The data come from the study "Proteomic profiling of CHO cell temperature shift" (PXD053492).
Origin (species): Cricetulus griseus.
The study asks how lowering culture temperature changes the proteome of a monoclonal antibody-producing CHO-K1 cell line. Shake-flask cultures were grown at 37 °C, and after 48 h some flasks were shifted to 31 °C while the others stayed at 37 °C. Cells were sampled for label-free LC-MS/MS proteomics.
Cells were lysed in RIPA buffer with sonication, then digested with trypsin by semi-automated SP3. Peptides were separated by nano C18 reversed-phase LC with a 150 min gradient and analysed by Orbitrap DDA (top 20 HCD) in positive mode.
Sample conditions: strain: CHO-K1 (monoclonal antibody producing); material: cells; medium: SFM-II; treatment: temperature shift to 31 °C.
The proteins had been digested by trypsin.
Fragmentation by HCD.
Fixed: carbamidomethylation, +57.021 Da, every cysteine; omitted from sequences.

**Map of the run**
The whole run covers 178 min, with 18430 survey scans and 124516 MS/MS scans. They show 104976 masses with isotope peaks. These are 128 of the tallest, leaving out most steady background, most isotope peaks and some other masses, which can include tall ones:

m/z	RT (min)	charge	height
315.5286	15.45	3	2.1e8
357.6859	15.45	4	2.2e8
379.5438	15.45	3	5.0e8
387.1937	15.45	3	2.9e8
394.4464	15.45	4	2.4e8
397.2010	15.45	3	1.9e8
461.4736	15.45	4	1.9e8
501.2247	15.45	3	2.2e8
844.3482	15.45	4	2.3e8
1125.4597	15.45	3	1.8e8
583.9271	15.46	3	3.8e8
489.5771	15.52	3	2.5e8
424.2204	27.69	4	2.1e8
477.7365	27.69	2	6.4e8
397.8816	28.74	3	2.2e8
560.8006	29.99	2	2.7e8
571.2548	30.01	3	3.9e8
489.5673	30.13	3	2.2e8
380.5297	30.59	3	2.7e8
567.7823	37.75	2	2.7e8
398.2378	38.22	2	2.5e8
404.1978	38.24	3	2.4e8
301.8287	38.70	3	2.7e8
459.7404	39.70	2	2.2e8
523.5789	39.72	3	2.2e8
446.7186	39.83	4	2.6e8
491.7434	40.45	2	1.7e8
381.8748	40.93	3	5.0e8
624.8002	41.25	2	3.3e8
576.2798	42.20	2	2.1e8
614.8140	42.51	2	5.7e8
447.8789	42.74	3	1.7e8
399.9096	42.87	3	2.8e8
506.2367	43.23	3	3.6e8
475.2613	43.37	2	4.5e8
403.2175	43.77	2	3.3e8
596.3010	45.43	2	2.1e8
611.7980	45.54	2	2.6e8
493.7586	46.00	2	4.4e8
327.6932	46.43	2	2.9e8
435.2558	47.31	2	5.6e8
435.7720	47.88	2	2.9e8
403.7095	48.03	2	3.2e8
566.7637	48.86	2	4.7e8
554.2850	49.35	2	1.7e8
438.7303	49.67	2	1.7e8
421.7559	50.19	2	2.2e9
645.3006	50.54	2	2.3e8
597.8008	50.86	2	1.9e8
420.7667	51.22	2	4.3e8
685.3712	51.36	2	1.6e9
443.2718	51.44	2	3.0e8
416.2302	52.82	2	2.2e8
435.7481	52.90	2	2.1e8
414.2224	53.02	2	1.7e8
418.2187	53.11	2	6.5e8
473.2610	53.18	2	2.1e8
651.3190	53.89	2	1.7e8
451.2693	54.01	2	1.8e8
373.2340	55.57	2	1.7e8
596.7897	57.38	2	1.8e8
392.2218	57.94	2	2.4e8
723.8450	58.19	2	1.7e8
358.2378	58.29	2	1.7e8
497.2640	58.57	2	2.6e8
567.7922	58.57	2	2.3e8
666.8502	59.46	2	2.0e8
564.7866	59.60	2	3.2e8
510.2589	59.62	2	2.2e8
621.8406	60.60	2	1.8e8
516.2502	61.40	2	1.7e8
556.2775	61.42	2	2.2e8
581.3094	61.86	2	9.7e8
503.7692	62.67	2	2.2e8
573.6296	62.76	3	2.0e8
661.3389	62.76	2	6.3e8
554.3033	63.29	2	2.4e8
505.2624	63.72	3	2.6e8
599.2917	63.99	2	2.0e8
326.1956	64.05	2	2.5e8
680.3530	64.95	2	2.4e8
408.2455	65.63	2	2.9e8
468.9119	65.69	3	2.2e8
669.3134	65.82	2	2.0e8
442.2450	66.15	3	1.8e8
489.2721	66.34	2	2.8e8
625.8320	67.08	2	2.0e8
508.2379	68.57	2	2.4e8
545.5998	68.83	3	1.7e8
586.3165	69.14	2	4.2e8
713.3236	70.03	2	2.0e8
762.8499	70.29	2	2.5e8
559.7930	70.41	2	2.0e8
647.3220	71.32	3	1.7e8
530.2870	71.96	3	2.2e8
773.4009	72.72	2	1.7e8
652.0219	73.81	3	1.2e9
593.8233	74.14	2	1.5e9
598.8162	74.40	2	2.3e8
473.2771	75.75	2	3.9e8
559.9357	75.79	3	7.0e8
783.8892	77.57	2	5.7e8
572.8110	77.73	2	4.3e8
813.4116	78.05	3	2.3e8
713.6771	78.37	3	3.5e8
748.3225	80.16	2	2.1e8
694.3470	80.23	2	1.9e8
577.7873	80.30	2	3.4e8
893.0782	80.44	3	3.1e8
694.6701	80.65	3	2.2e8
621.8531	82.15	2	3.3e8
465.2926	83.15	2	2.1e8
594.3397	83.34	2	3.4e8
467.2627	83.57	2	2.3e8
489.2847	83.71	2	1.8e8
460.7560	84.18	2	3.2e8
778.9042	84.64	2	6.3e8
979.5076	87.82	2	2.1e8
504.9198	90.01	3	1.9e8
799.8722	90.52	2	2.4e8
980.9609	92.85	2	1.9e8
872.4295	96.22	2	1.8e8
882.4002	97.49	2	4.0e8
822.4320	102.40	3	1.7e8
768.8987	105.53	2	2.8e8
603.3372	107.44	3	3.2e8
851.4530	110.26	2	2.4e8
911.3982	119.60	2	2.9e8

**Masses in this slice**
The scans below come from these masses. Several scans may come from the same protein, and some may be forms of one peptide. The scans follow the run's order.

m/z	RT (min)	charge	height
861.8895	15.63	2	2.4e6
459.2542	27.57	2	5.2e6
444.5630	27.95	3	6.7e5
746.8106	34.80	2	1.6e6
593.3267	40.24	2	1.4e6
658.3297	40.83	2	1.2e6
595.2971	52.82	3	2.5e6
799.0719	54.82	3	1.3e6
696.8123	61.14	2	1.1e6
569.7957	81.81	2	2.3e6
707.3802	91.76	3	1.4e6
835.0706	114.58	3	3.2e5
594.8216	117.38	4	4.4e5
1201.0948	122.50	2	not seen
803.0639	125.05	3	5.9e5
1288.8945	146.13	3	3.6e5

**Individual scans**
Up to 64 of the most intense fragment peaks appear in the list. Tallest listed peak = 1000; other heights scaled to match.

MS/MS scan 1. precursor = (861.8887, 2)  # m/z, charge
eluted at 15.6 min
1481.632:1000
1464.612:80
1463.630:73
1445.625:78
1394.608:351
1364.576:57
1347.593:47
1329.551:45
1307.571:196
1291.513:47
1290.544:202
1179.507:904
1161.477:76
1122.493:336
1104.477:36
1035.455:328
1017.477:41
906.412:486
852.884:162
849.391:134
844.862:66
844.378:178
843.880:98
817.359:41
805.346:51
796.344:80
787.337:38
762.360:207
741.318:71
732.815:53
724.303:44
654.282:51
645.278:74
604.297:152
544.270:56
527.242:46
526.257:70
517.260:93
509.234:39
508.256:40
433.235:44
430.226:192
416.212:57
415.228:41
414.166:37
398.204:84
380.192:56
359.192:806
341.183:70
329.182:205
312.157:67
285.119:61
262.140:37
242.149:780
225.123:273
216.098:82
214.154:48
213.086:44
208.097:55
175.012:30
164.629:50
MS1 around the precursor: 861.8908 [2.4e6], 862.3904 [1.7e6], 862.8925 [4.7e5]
Fragment ions: 262.140 is y2; 359.192 is y3; 430.226 is y4; 517.260 is y5; 604.297 is y6; 762.360 is y8; 849.391 is y9; 906.412 is y10; 1035.455 is y11; 1122.493 is y12; 1179.507 is y13; 1307.571 is y14; 654.282 is y14++; 1394.608 is y15; 1481.632 is y16; 741.318 is y16++; 805.346 is y17++; 242.149 is b2; 329.182 is b3; 416.212 is b4; 544.270 is b5; 817.359 is b8; 1364.576 is b15; 341.183 is y3-H2O; 509.234 is y11-H2O++; 1104.477 is y12-H2O; 1290.544 is y14-NH3; 645.278 is y14-H2O++; 1463.630 is y16-H2O; 1464.612 is y16-NH3; 732.815 is y16-NH3++; 796.344 is y17-H2O++; 225.123 is b2-NH3; 312.157 is b3-NH3; 398.204 is b4-H2O; 526.257 is b5-H2O; 527.242 is b5-NH3; 214.154 is a2; 852.884 is prec-H2O++; 213.086 is internal PD; 216.098 is internal QS
Interpretation: LQSSQGSEGSGTSSAPDK - 99%
Protein: Small ribosomal subunit protein uS2m (Mrps2, A0A9J7JMF0)

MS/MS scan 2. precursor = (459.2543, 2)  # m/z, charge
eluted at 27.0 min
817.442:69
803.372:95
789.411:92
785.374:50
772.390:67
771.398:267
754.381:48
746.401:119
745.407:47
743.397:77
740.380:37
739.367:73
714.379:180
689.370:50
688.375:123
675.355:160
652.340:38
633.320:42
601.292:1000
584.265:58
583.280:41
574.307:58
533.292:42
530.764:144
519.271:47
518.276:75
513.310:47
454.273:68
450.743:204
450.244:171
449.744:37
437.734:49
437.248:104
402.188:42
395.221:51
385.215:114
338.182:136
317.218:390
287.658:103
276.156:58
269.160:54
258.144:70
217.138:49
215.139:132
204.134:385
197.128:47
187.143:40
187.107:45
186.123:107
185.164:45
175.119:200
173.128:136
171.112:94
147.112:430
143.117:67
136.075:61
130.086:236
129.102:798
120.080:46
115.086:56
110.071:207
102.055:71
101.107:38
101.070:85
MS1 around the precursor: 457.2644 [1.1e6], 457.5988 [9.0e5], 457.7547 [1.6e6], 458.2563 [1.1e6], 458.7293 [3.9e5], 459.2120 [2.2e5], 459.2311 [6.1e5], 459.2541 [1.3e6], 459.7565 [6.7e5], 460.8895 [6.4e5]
Fragment ions: 147.112 is y1; 204.134 is y2; 317.218 is y3; 533.292 is y5; 385.215 is b3; 601.292 is b5; 714.379 is b6; 771.398 is b7; 129.102 is y1-H2O; 130.086 is y1-NH3; 186.123 is y2-H2O; 187.107 is y2-NH3; 258.144 is y5-H2O++; 743.397 is y7-H2O; 583.280 is b5-H2O; 584.265 is b5-NH3; 450.743 is prec-NH3++; 143.117 is internal LG-CO; 171.112 is internal LG; 101.107 is immonium K
Interpretation: RIDTDLGK - 95%
Protein: Succinate dehydrogenase [ubiquinone] iron-sulfur subunit, mitochondrial (Sdhb, A0A3L7I8S0)

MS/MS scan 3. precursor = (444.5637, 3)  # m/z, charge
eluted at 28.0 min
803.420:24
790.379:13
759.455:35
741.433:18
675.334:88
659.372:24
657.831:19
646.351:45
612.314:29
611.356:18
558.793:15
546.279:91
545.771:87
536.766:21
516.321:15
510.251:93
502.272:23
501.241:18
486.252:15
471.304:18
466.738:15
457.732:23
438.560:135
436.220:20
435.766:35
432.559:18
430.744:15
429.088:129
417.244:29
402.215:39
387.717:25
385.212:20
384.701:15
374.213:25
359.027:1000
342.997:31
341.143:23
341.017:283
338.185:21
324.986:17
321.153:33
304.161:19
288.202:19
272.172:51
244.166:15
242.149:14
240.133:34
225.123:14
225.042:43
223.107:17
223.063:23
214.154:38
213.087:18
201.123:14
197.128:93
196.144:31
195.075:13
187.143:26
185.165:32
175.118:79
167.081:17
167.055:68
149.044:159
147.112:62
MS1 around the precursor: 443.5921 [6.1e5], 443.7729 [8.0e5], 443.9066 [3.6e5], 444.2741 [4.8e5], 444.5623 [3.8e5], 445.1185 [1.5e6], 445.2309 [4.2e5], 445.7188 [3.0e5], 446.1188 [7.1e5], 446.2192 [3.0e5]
Fragment ions: 175.118 is y1; 304.161 is y2; 417.244 is y3; 675.334 is y5; 803.420 is y6; 402.215 is y6++; 466.738 is y7++; 510.251 is y8++; 545.771 is y9++; 242.149 is b2; 457.732 is y7-H2O++; 501.241 is y8-H2O++; 536.766 is y9-H2O++; 225.123 is b2-NH3; 384.701 is b7-H2O++; 214.154 is a2; 438.560 is prec-H2O+++
Interpretation: QIASEKEEIER - 99%
Protein: RalA-binding protein 1 (Ralbp1, G3HZ30)

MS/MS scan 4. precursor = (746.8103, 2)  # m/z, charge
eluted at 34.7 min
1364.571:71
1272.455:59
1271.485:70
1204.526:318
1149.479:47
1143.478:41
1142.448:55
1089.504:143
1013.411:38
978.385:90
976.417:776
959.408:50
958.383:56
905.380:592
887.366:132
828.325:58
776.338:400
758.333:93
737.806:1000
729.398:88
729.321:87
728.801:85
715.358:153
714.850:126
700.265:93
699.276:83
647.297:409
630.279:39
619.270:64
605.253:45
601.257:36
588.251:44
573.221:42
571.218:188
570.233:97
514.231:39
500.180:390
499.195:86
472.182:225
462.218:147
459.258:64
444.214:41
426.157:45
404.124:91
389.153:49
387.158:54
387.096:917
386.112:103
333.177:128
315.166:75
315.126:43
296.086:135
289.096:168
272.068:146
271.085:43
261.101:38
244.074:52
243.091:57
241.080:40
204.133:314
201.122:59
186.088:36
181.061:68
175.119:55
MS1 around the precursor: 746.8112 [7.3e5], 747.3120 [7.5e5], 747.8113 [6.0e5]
Fragment ions: 204.133 is y2; 333.177 is y3; 462.218 is y4; 647.297 is y6; 776.338 is y7; 905.380 is y8; 976.417 is y9; 1089.504 is y10; 1204.526 is y11; 1364.571 is y12; 289.096 is b2; 404.124 is b3; 315.166 is y3-H2O; 444.214 is y4-H2O; 630.279 is y6-NH3; 758.333 is y7-H2O; 887.366 is y8-H2O; 271.085 is b2-H2O; 272.068 is b2-NH3; 386.112 is b3-H2O; 387.096 is b3-NH3; 499.195 is b4-H2O; 500.180 is b4-NH3; 570.233 is b5-H2O; 571.218 is b5-NH3; 699.276 is b6-H2O; 700.265 is b6-NH3; 828.325 is b7-H2O; 1142.448 is b10-H2O; 1271.485 is b11-H2O; 1272.455 is b11-NH3; 261.101 is a2; 737.806 is prec-H2O++; 186.088 is internal GQ; 315.126 is internal EGQ
Interpretation: QCDLAEEGQEEGK - 99%
Protein: Elongation factor-like GTPase 1 (Efl1, A0A9J7FRL8)

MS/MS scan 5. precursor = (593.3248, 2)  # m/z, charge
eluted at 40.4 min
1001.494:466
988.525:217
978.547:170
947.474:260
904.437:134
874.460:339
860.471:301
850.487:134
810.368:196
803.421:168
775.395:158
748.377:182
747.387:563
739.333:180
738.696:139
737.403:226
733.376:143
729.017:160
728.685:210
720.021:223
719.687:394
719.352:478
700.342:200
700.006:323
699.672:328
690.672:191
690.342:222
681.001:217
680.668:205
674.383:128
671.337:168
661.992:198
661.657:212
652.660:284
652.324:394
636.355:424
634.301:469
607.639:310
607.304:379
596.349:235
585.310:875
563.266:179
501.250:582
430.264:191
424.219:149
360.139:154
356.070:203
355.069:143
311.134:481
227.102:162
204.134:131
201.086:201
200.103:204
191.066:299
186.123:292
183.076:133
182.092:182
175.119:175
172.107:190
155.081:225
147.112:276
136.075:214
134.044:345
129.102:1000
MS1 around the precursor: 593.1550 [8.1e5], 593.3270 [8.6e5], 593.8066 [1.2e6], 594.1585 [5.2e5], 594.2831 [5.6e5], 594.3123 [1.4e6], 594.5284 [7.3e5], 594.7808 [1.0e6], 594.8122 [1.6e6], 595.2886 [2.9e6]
Fragment ions: nothing assigned
Interpretation: unidentified
A peptide near this m/z would explain some peaks: QAQILASEAEK, 2+, precursor 594.31. Ions: 147.112 is y1; 200.103 is b2; 563.266 is y5; 634.301 is y6; 747.387 is y7; 860.471 is y8; 988.525 is y9

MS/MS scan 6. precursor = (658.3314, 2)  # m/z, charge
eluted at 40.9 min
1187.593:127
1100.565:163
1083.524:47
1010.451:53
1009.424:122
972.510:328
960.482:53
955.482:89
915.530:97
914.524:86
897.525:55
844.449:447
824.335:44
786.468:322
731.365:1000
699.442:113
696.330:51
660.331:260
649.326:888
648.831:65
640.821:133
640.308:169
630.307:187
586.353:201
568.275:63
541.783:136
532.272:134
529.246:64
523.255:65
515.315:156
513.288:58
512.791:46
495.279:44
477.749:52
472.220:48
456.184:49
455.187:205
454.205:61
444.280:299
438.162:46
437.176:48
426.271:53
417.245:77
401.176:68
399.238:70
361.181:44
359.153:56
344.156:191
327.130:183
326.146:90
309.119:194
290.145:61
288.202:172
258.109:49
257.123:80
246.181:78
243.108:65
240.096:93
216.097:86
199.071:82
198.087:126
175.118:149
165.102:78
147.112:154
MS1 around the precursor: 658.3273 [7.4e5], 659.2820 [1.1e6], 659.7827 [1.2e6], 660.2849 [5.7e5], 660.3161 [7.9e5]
Fragment ions: 175.118 is y1; 288.202 is y2; 417.245 is y3; 532.272 is y4; 660.331 is y5; 731.365 is y6; 844.449 is y7; 972.510 is y8; 1100.565 is y9; 1187.593 is y10; 216.097 is b2; 344.156 is b3; 399.238 is y3-H2O; 955.482 is y8-NH3; 477.749 is y8-H2O++; 541.783 is y9-H2O++; 198.087 is b2-H2O; 199.071 is b2-NH3; 326.146 is b3-H2O; 327.130 is b3-NH3; 454.205 is b4-H2O; 455.187 is b4-NH3; 568.275 is b5-NH3; 1010.451 is b9-H2O; 649.326 is prec-H2O++; 257.123 is internal QQ
Interpretation: QSQQIAQDELR - 99%
Protein: Porphobilinogen deaminase (H671_4g12995, A0A061I1P9)
Further peaks fit a co-eluting peptide: TGNQQSIAAPTVK, 2+, precursor 657.85. Ions: 147.112 is y1; 246.181 is y2; 401.176 is b4; 444.280 is y4; 515.315 is y5; 586.353 is y6; 699.442 is y7; 786.468 is y8; 914.524 is y9

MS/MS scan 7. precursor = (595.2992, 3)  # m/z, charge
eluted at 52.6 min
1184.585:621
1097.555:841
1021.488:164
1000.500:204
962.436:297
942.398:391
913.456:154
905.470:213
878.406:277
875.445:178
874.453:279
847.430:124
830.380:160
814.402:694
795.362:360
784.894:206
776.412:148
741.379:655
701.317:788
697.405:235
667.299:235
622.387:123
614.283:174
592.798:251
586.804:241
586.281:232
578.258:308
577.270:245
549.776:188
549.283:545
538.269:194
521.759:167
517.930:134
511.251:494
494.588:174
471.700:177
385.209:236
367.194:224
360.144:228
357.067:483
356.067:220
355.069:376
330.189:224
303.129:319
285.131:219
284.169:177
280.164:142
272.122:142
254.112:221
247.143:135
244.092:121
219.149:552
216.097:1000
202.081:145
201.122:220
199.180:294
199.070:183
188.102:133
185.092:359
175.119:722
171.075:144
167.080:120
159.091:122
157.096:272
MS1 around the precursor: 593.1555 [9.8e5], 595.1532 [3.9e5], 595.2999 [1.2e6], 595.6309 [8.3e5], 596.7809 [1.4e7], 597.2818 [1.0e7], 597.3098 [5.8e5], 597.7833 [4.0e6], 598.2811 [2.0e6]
Fragment ions: 284.169 is y2; 614.283 is y5; 701.317 is y6; 814.402 is y7; 913.456 is y8; 1000.500 is y9; 1097.555 is y10; 549.283 is y10++; 1184.585 is y11; 592.798 is y11++; 741.379 is y14++; 494.588 is y14+++; 784.894 is y15++; 216.097 is b2; 303.129 is b3; 199.070 is b2-NH3; 188.102 is a2; 254.112 is internal SPS-H2O; 272.122 is internal SPS; 385.209 is internal SPSI
Interpretation: TNSPSISPSVLSNSEHK - 99%
Protein: Ataxin-2 isoform X3 (Atxn2, A0A9J7FYN4)

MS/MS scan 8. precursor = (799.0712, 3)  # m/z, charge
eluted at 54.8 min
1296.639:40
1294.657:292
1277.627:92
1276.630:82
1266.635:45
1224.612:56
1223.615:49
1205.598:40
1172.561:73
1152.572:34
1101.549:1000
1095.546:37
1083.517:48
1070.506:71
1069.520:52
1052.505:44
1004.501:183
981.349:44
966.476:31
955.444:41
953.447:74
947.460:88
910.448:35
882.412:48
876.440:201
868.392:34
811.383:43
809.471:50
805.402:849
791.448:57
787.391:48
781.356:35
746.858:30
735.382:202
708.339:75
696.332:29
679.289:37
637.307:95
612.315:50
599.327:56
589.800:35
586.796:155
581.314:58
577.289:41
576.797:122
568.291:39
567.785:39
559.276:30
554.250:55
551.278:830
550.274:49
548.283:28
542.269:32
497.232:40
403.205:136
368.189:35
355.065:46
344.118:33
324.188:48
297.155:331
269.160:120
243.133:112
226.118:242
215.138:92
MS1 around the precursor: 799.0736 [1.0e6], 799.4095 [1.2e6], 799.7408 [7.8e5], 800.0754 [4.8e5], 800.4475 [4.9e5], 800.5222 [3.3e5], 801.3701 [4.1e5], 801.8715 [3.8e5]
Fragment ions: 550.274 is y6; 637.307 is y7; 708.339 is y8; 805.402 is y9; 403.205 is y9++; 876.440 is y10; 947.460 is y11; 1004.501 is y12; 1101.549 is y13; 551.278 is y13++; 586.796 is y14++; 243.133 is b2; 809.471 is b7; 548.283 is b10++; 1152.572 is b11; 576.797 is b11++; 1223.615 is b12; 612.315 is b12++; 1294.657 is b13; 787.391 is y9-H2O; 542.269 is y13-H2O++; 324.188 is b3-H2O; 567.785 is b11-H2O++; 568.291 is b11-NH3++; 1205.598 is b12-H2O; 1276.630 is b13-H2O; 1277.627 is b13-NH3; 215.138 is a2; 226.118 is internal APG; 297.155 is internal GAAP; 344.118 is internal GNDG; 497.232 is internal PLGND; 554.250 is internal PLGNDG; 1224.612 is b12 M+1
Interpretation: ELVKEPLGNDGAAPGAAPASGSTASK - 99%
Protein: Porphobilinogen deaminase (H671_4g12995, A0A061I1P9)

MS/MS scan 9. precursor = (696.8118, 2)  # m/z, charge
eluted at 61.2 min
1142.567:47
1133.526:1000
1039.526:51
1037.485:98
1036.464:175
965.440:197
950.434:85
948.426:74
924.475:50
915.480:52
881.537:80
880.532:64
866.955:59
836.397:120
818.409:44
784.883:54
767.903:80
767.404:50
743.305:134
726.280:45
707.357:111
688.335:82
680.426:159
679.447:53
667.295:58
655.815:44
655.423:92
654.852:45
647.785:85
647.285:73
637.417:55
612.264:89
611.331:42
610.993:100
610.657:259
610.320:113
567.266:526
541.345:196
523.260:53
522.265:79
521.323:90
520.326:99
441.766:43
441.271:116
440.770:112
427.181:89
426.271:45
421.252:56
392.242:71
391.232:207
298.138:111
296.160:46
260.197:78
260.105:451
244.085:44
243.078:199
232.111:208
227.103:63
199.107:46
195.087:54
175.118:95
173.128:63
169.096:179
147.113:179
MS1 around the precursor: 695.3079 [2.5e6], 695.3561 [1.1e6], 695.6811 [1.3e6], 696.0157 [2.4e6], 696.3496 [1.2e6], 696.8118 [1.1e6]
Fragment ions: 147.113 is y1; 391.232 is y3; 522.265 is y4; 707.357 is y6; 836.397 is y7; 965.440 is y8; 1036.464 is y9; 1133.526 is y10; 567.266 is y10++; 647.285 is y11++; 260.105 is b2; 743.305 is b7; 948.426 is y8-NH3; 232.111 is a2; 169.096 is internal PA; 298.138 is internal PAE; 427.181 is internal PAEE; 612.264 is internal PAEEGQ; 647.785 is y11++ M+1
Interpretation: VCPAEEGQMPFK - 99%
Protein: Rho guanine nucleotide exchange factor 12 (H671_4g13247, A0A061I7K2)

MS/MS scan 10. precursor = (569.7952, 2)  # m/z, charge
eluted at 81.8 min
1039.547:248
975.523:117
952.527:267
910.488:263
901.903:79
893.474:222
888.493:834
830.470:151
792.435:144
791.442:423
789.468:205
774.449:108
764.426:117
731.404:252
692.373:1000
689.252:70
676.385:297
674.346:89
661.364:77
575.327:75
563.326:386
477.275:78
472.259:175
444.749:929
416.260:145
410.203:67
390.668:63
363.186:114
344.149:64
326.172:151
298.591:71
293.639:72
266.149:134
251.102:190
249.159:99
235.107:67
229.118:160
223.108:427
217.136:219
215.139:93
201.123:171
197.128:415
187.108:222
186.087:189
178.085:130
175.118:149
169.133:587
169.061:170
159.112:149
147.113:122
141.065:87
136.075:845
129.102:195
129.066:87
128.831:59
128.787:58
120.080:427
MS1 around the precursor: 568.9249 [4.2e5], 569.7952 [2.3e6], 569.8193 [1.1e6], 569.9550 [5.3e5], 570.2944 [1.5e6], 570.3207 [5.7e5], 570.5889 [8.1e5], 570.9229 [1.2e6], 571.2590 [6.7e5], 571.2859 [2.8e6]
Fragment ions: 175.118 is y1; 416.260 is y3; 563.326 is y4; 692.373 is y5; 791.442 is y6; 888.493 is y7; 444.749 is y7++; 975.523 is y8; 251.102 is b2; 223.108 is a2; 169.133 is internal PV-CO; 197.128 is internal PV; 201.123 is internal VE-CO; 229.118 is internal VE; 326.172 is internal PVE; 120.080 is immonium F; 136.075 is immonium Y
Interpretation: YSPVEFLQR - 99%
Protein: Elongation factor-like GTPase 1 (Efl1, A0A9J7FRL8)

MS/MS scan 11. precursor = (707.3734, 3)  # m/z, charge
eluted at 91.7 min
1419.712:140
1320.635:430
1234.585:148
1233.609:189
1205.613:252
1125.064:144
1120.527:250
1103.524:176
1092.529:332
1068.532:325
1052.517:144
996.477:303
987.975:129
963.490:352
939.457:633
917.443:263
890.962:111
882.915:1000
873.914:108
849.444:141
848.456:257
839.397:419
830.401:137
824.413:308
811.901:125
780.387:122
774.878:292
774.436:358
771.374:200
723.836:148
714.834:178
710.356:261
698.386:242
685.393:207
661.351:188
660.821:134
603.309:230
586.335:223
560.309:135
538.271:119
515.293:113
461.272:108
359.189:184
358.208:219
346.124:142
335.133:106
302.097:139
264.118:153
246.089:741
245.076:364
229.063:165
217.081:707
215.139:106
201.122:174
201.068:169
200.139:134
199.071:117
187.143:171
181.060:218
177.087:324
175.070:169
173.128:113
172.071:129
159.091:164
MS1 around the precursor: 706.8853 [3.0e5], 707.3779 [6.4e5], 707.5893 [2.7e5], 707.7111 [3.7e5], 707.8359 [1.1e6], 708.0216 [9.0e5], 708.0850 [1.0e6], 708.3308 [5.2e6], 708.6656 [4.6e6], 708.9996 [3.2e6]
Fragment ions: 358.208 is y3; 560.309 is y5; 774.436 is y7; 1120.527 is b11; 1233.609 is b12
Interpretation: IPEGIHVDSDGLITITTPNK - 90%
Protein: Elongation factor-like GTPase 1 (Efl1, A0A9J7FRL8)
Further peaks fit a co-eluting peptide: MNLSEEVDLEDYVARPDK, 3+, precursor 708.33. Ions: 246.089 is b2; 515.293 is y4; 586.335 is y5; 848.456 is y7; 963.490 is y8; 1092.529 is y9; 1205.613 is y10; 1320.635 is y11; 1419.712 is y12

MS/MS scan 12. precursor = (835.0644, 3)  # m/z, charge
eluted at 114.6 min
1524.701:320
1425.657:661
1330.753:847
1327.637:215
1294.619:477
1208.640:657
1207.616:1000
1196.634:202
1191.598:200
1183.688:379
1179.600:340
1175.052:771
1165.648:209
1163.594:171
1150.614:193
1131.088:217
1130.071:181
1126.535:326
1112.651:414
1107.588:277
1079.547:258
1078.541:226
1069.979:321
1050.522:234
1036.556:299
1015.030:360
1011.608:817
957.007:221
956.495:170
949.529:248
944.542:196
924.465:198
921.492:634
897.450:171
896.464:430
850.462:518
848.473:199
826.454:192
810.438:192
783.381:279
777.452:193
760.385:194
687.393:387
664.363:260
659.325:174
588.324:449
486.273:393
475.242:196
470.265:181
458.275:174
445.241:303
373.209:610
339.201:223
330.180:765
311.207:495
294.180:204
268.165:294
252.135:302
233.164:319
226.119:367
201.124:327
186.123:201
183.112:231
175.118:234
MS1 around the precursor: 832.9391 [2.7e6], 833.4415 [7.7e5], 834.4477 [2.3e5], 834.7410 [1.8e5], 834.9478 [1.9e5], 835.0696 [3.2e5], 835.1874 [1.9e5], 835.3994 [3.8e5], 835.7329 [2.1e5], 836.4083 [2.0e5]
Fragment ions: 175.118 is y1; 475.242 is y3; 588.324 is y4; 687.393 is y5; 850.462 is y6; 921.492 is y7; 1050.522 is y8; 1179.600 is y9; 1294.619 is y10; 1425.657 is y11; 1524.701 is y12; 1069.979 is y18++; 1126.535 is y19++; 1175.052 is y20++; 252.135 is b3; 1078.541 is b11; 268.165 is internal PLG; 1079.547 is b11 M+1
Interpretation: GPPLGEGEELVMDEEAYVLYHR - 99%
Protein: Glutamate-rich WD repeat-containing protein 1 (Grwd1, A0A3L7HI24)

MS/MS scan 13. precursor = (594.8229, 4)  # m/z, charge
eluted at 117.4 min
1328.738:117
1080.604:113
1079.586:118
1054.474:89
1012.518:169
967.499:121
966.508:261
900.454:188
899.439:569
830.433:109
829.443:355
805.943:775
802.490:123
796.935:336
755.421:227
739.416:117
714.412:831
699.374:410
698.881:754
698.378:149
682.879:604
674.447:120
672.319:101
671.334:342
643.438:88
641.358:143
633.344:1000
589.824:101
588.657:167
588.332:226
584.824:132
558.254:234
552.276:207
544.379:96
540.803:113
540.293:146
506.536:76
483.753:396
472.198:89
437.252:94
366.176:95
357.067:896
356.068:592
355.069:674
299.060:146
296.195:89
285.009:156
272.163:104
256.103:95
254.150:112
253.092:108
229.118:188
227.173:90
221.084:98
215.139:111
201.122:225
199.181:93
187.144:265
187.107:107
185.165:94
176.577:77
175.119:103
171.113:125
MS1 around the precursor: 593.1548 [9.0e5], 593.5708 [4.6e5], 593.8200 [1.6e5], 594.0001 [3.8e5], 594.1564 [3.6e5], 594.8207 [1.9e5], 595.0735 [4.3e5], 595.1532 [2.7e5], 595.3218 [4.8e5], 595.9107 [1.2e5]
Fragment ions: 175.119 is y1; 714.412 is y6; 829.443 is y7; 966.508 is y8; 483.753 is y8++; 1079.586 is y9; 540.293 is y9++; 589.824 is y10++; 633.344 is y11++; 682.879 is y12++; 739.416 is y13++; 796.935 is y14++; 558.254 is b5; 671.334 is b6; 899.439 is b8; 1012.518 is b9; 366.176 is internal LHD; 437.252 is internal SVLH
Interpretation: AKDQDILDLVSVLHDPETVLR - 99%
Protein: Porphobilinogen deaminase (H671_4g12995, A0A061I1P9)

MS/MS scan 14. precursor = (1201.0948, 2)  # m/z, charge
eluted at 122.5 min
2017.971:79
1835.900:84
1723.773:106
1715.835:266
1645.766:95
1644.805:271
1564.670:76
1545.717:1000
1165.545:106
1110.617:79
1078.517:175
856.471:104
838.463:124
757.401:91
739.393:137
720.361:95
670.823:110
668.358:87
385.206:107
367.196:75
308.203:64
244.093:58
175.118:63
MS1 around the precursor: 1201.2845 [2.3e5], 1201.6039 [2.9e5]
Fragment ions: 175.118 is y1; 1545.717 is y13; 1644.805 is y14; 1715.835 is y15; 385.206 is b4; 757.401 is b8; 856.471 is b9; 367.196 is b4-H2O; 668.358 is b7-H2O; 739.393 is b8-H2O; 838.463 is b9-H2O
Interpretation: TPSVTSLAVPTTVEELEDEVER - 60%
Protein: U3 small nucleolar RNA-associated protein 14-like A (I79_004966, G3H3X5), if the peptide is right

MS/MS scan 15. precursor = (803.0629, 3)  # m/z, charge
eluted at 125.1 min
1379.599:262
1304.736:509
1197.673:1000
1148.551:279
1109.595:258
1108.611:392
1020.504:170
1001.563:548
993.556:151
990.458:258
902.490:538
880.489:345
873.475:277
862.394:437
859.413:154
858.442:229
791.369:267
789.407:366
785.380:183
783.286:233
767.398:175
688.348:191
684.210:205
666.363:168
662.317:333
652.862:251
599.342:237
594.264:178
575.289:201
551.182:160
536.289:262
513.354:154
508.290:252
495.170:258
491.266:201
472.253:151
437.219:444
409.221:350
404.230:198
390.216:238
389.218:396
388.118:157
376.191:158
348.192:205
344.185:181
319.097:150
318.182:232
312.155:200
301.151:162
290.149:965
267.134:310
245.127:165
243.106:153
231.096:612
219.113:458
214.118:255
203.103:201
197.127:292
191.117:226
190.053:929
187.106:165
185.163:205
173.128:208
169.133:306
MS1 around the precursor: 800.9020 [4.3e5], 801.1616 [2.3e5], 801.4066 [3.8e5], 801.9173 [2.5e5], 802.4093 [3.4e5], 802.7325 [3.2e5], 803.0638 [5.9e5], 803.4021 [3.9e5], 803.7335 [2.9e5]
Fragment ions: 376.191 is y3; 575.289 is y5; 662.317 is y6; 791.369 is y7; 862.394 is y8; 990.458 is y9; 1148.551 is y11; 1379.599 is y13; 231.096 is b2; 344.185 is b3; 203.103 is a2
Interpretation: TELPLTLFLCAGTQAESAQSNR - 90%
Protein: Glutamate-rich WD repeat-containing protein 1 (Grwd1, A0A3L7HI24)

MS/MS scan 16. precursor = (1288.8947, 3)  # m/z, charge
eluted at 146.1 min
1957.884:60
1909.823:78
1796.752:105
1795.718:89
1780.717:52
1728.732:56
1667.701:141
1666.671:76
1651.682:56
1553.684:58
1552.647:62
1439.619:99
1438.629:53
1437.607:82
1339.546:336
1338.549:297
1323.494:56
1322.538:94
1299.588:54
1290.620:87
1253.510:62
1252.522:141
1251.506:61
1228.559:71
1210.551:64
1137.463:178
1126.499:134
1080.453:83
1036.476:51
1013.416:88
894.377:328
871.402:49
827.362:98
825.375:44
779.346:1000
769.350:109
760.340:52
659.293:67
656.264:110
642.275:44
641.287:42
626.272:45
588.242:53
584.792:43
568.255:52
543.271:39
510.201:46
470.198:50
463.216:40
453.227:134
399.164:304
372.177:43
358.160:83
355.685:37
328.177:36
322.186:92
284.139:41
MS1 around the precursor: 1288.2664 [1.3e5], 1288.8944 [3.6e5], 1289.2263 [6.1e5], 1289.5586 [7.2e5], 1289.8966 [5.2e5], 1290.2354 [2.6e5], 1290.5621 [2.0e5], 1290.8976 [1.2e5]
Fragment ions: 322.186 is y2; 453.227 is y3; 568.255 is y4; 779.346 is y6; 894.377 is y7; 1080.453 is y8; 1137.463 is y9; 1251.506 is y10; 626.272 is y10++; 1338.549 is y11; 1437.607 is y12; 1552.647 is y13; 1666.671 is y14; 1795.718 is y15; 358.160 is b3; 641.287 is b5; 827.362 is b7; 1013.416 is b9; 1126.499 is b10; 284.139 is internal PW; 372.177 is internal EEL; 399.164 is internal PWD; 470.198 is internal PWDA; 656.264 is internal PWDAGE; 1339.546 is y11 M+1
Interpretation: DLEPWDAGELTASEELEALENDVSNGWDPNDMFR - 99%
Protein: Ataxin-2 isoform X3 (Atxn2, A0A9J7FYN4)

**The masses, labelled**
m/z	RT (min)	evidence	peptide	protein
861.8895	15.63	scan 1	LQSSQGSEGSGTSSAPDK	Mrps2
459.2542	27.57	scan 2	RIDTDLGK	Sdhb
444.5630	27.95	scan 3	QIASEKEEIER	Ralbp1
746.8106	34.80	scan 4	QCDLAEEGQEEGK	Efl1
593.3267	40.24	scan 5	unlabelled	-
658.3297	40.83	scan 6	QSQQIAQDELR	Porphobilinogen deaminase (A0A061I1P9)
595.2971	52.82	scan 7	TNSPSISPSVLSNSEHK	Atxn2
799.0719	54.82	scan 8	ELVKEPLGNDGAAPGAAPASGSTASK	Porphobilinogen deaminase (A0A061I1P9)
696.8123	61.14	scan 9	VCPAEEGQMPFK	Rho guanine nucleotide exchange factor 12 (A0A061I7K2)
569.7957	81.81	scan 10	YSPVEFLQR	Efl1
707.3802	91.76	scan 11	IPEGIHVDSDGLITITTPNK	Efl1
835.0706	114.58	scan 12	GPPLGEGEELVMDEEAYVLYHR	Grwd1
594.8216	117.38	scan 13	AKDQDILDLVSVLHDPETVLR	Porphobilinogen deaminase (A0A061I1P9)
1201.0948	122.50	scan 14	TPSVTSLAVPTTVEELEDEVER (uncertain)	U3 small nucleolar RNA-associated protein 14-like A (G3H3X5), if the peptide is right
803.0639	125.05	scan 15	TELPLTLFLCAGTQAESAQSNR	Grwd1
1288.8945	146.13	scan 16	DLEPWDAGELTASEELEALENDVSNGWDPNDMFR	Atxn2

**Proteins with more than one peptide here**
- Scans 4, 10 and 11: 3 peptides of Elongation factor-like GTPase 1 (Efl1, A0A9J7FRL8). These scans cover residues 529-537, 728-747 and 915-927 of its 1127 residues.
- Scans 6, 8 and 13: 3 peptides of Porphobilinogen deaminase (H671_4g12995, A0A061I1P9). These scans cover residues 16-41, 760-770 and 1061-1081 of its 1196 residues.
- Scans 7 and 16: 2 peptides of Ataxin-2 isoform X3 (Atxn2, A0A9J7FYN4). These scans cover residues 335-368 and 824-840 of its 1280 residues.
- Scans 12 and 15: 2 peptides of Glutamate-rich WD repeat-containing protein 1 (Grwd1, A0A3L7HI24). These scans cover residues 38-59 and 81-102 of its 445 residues.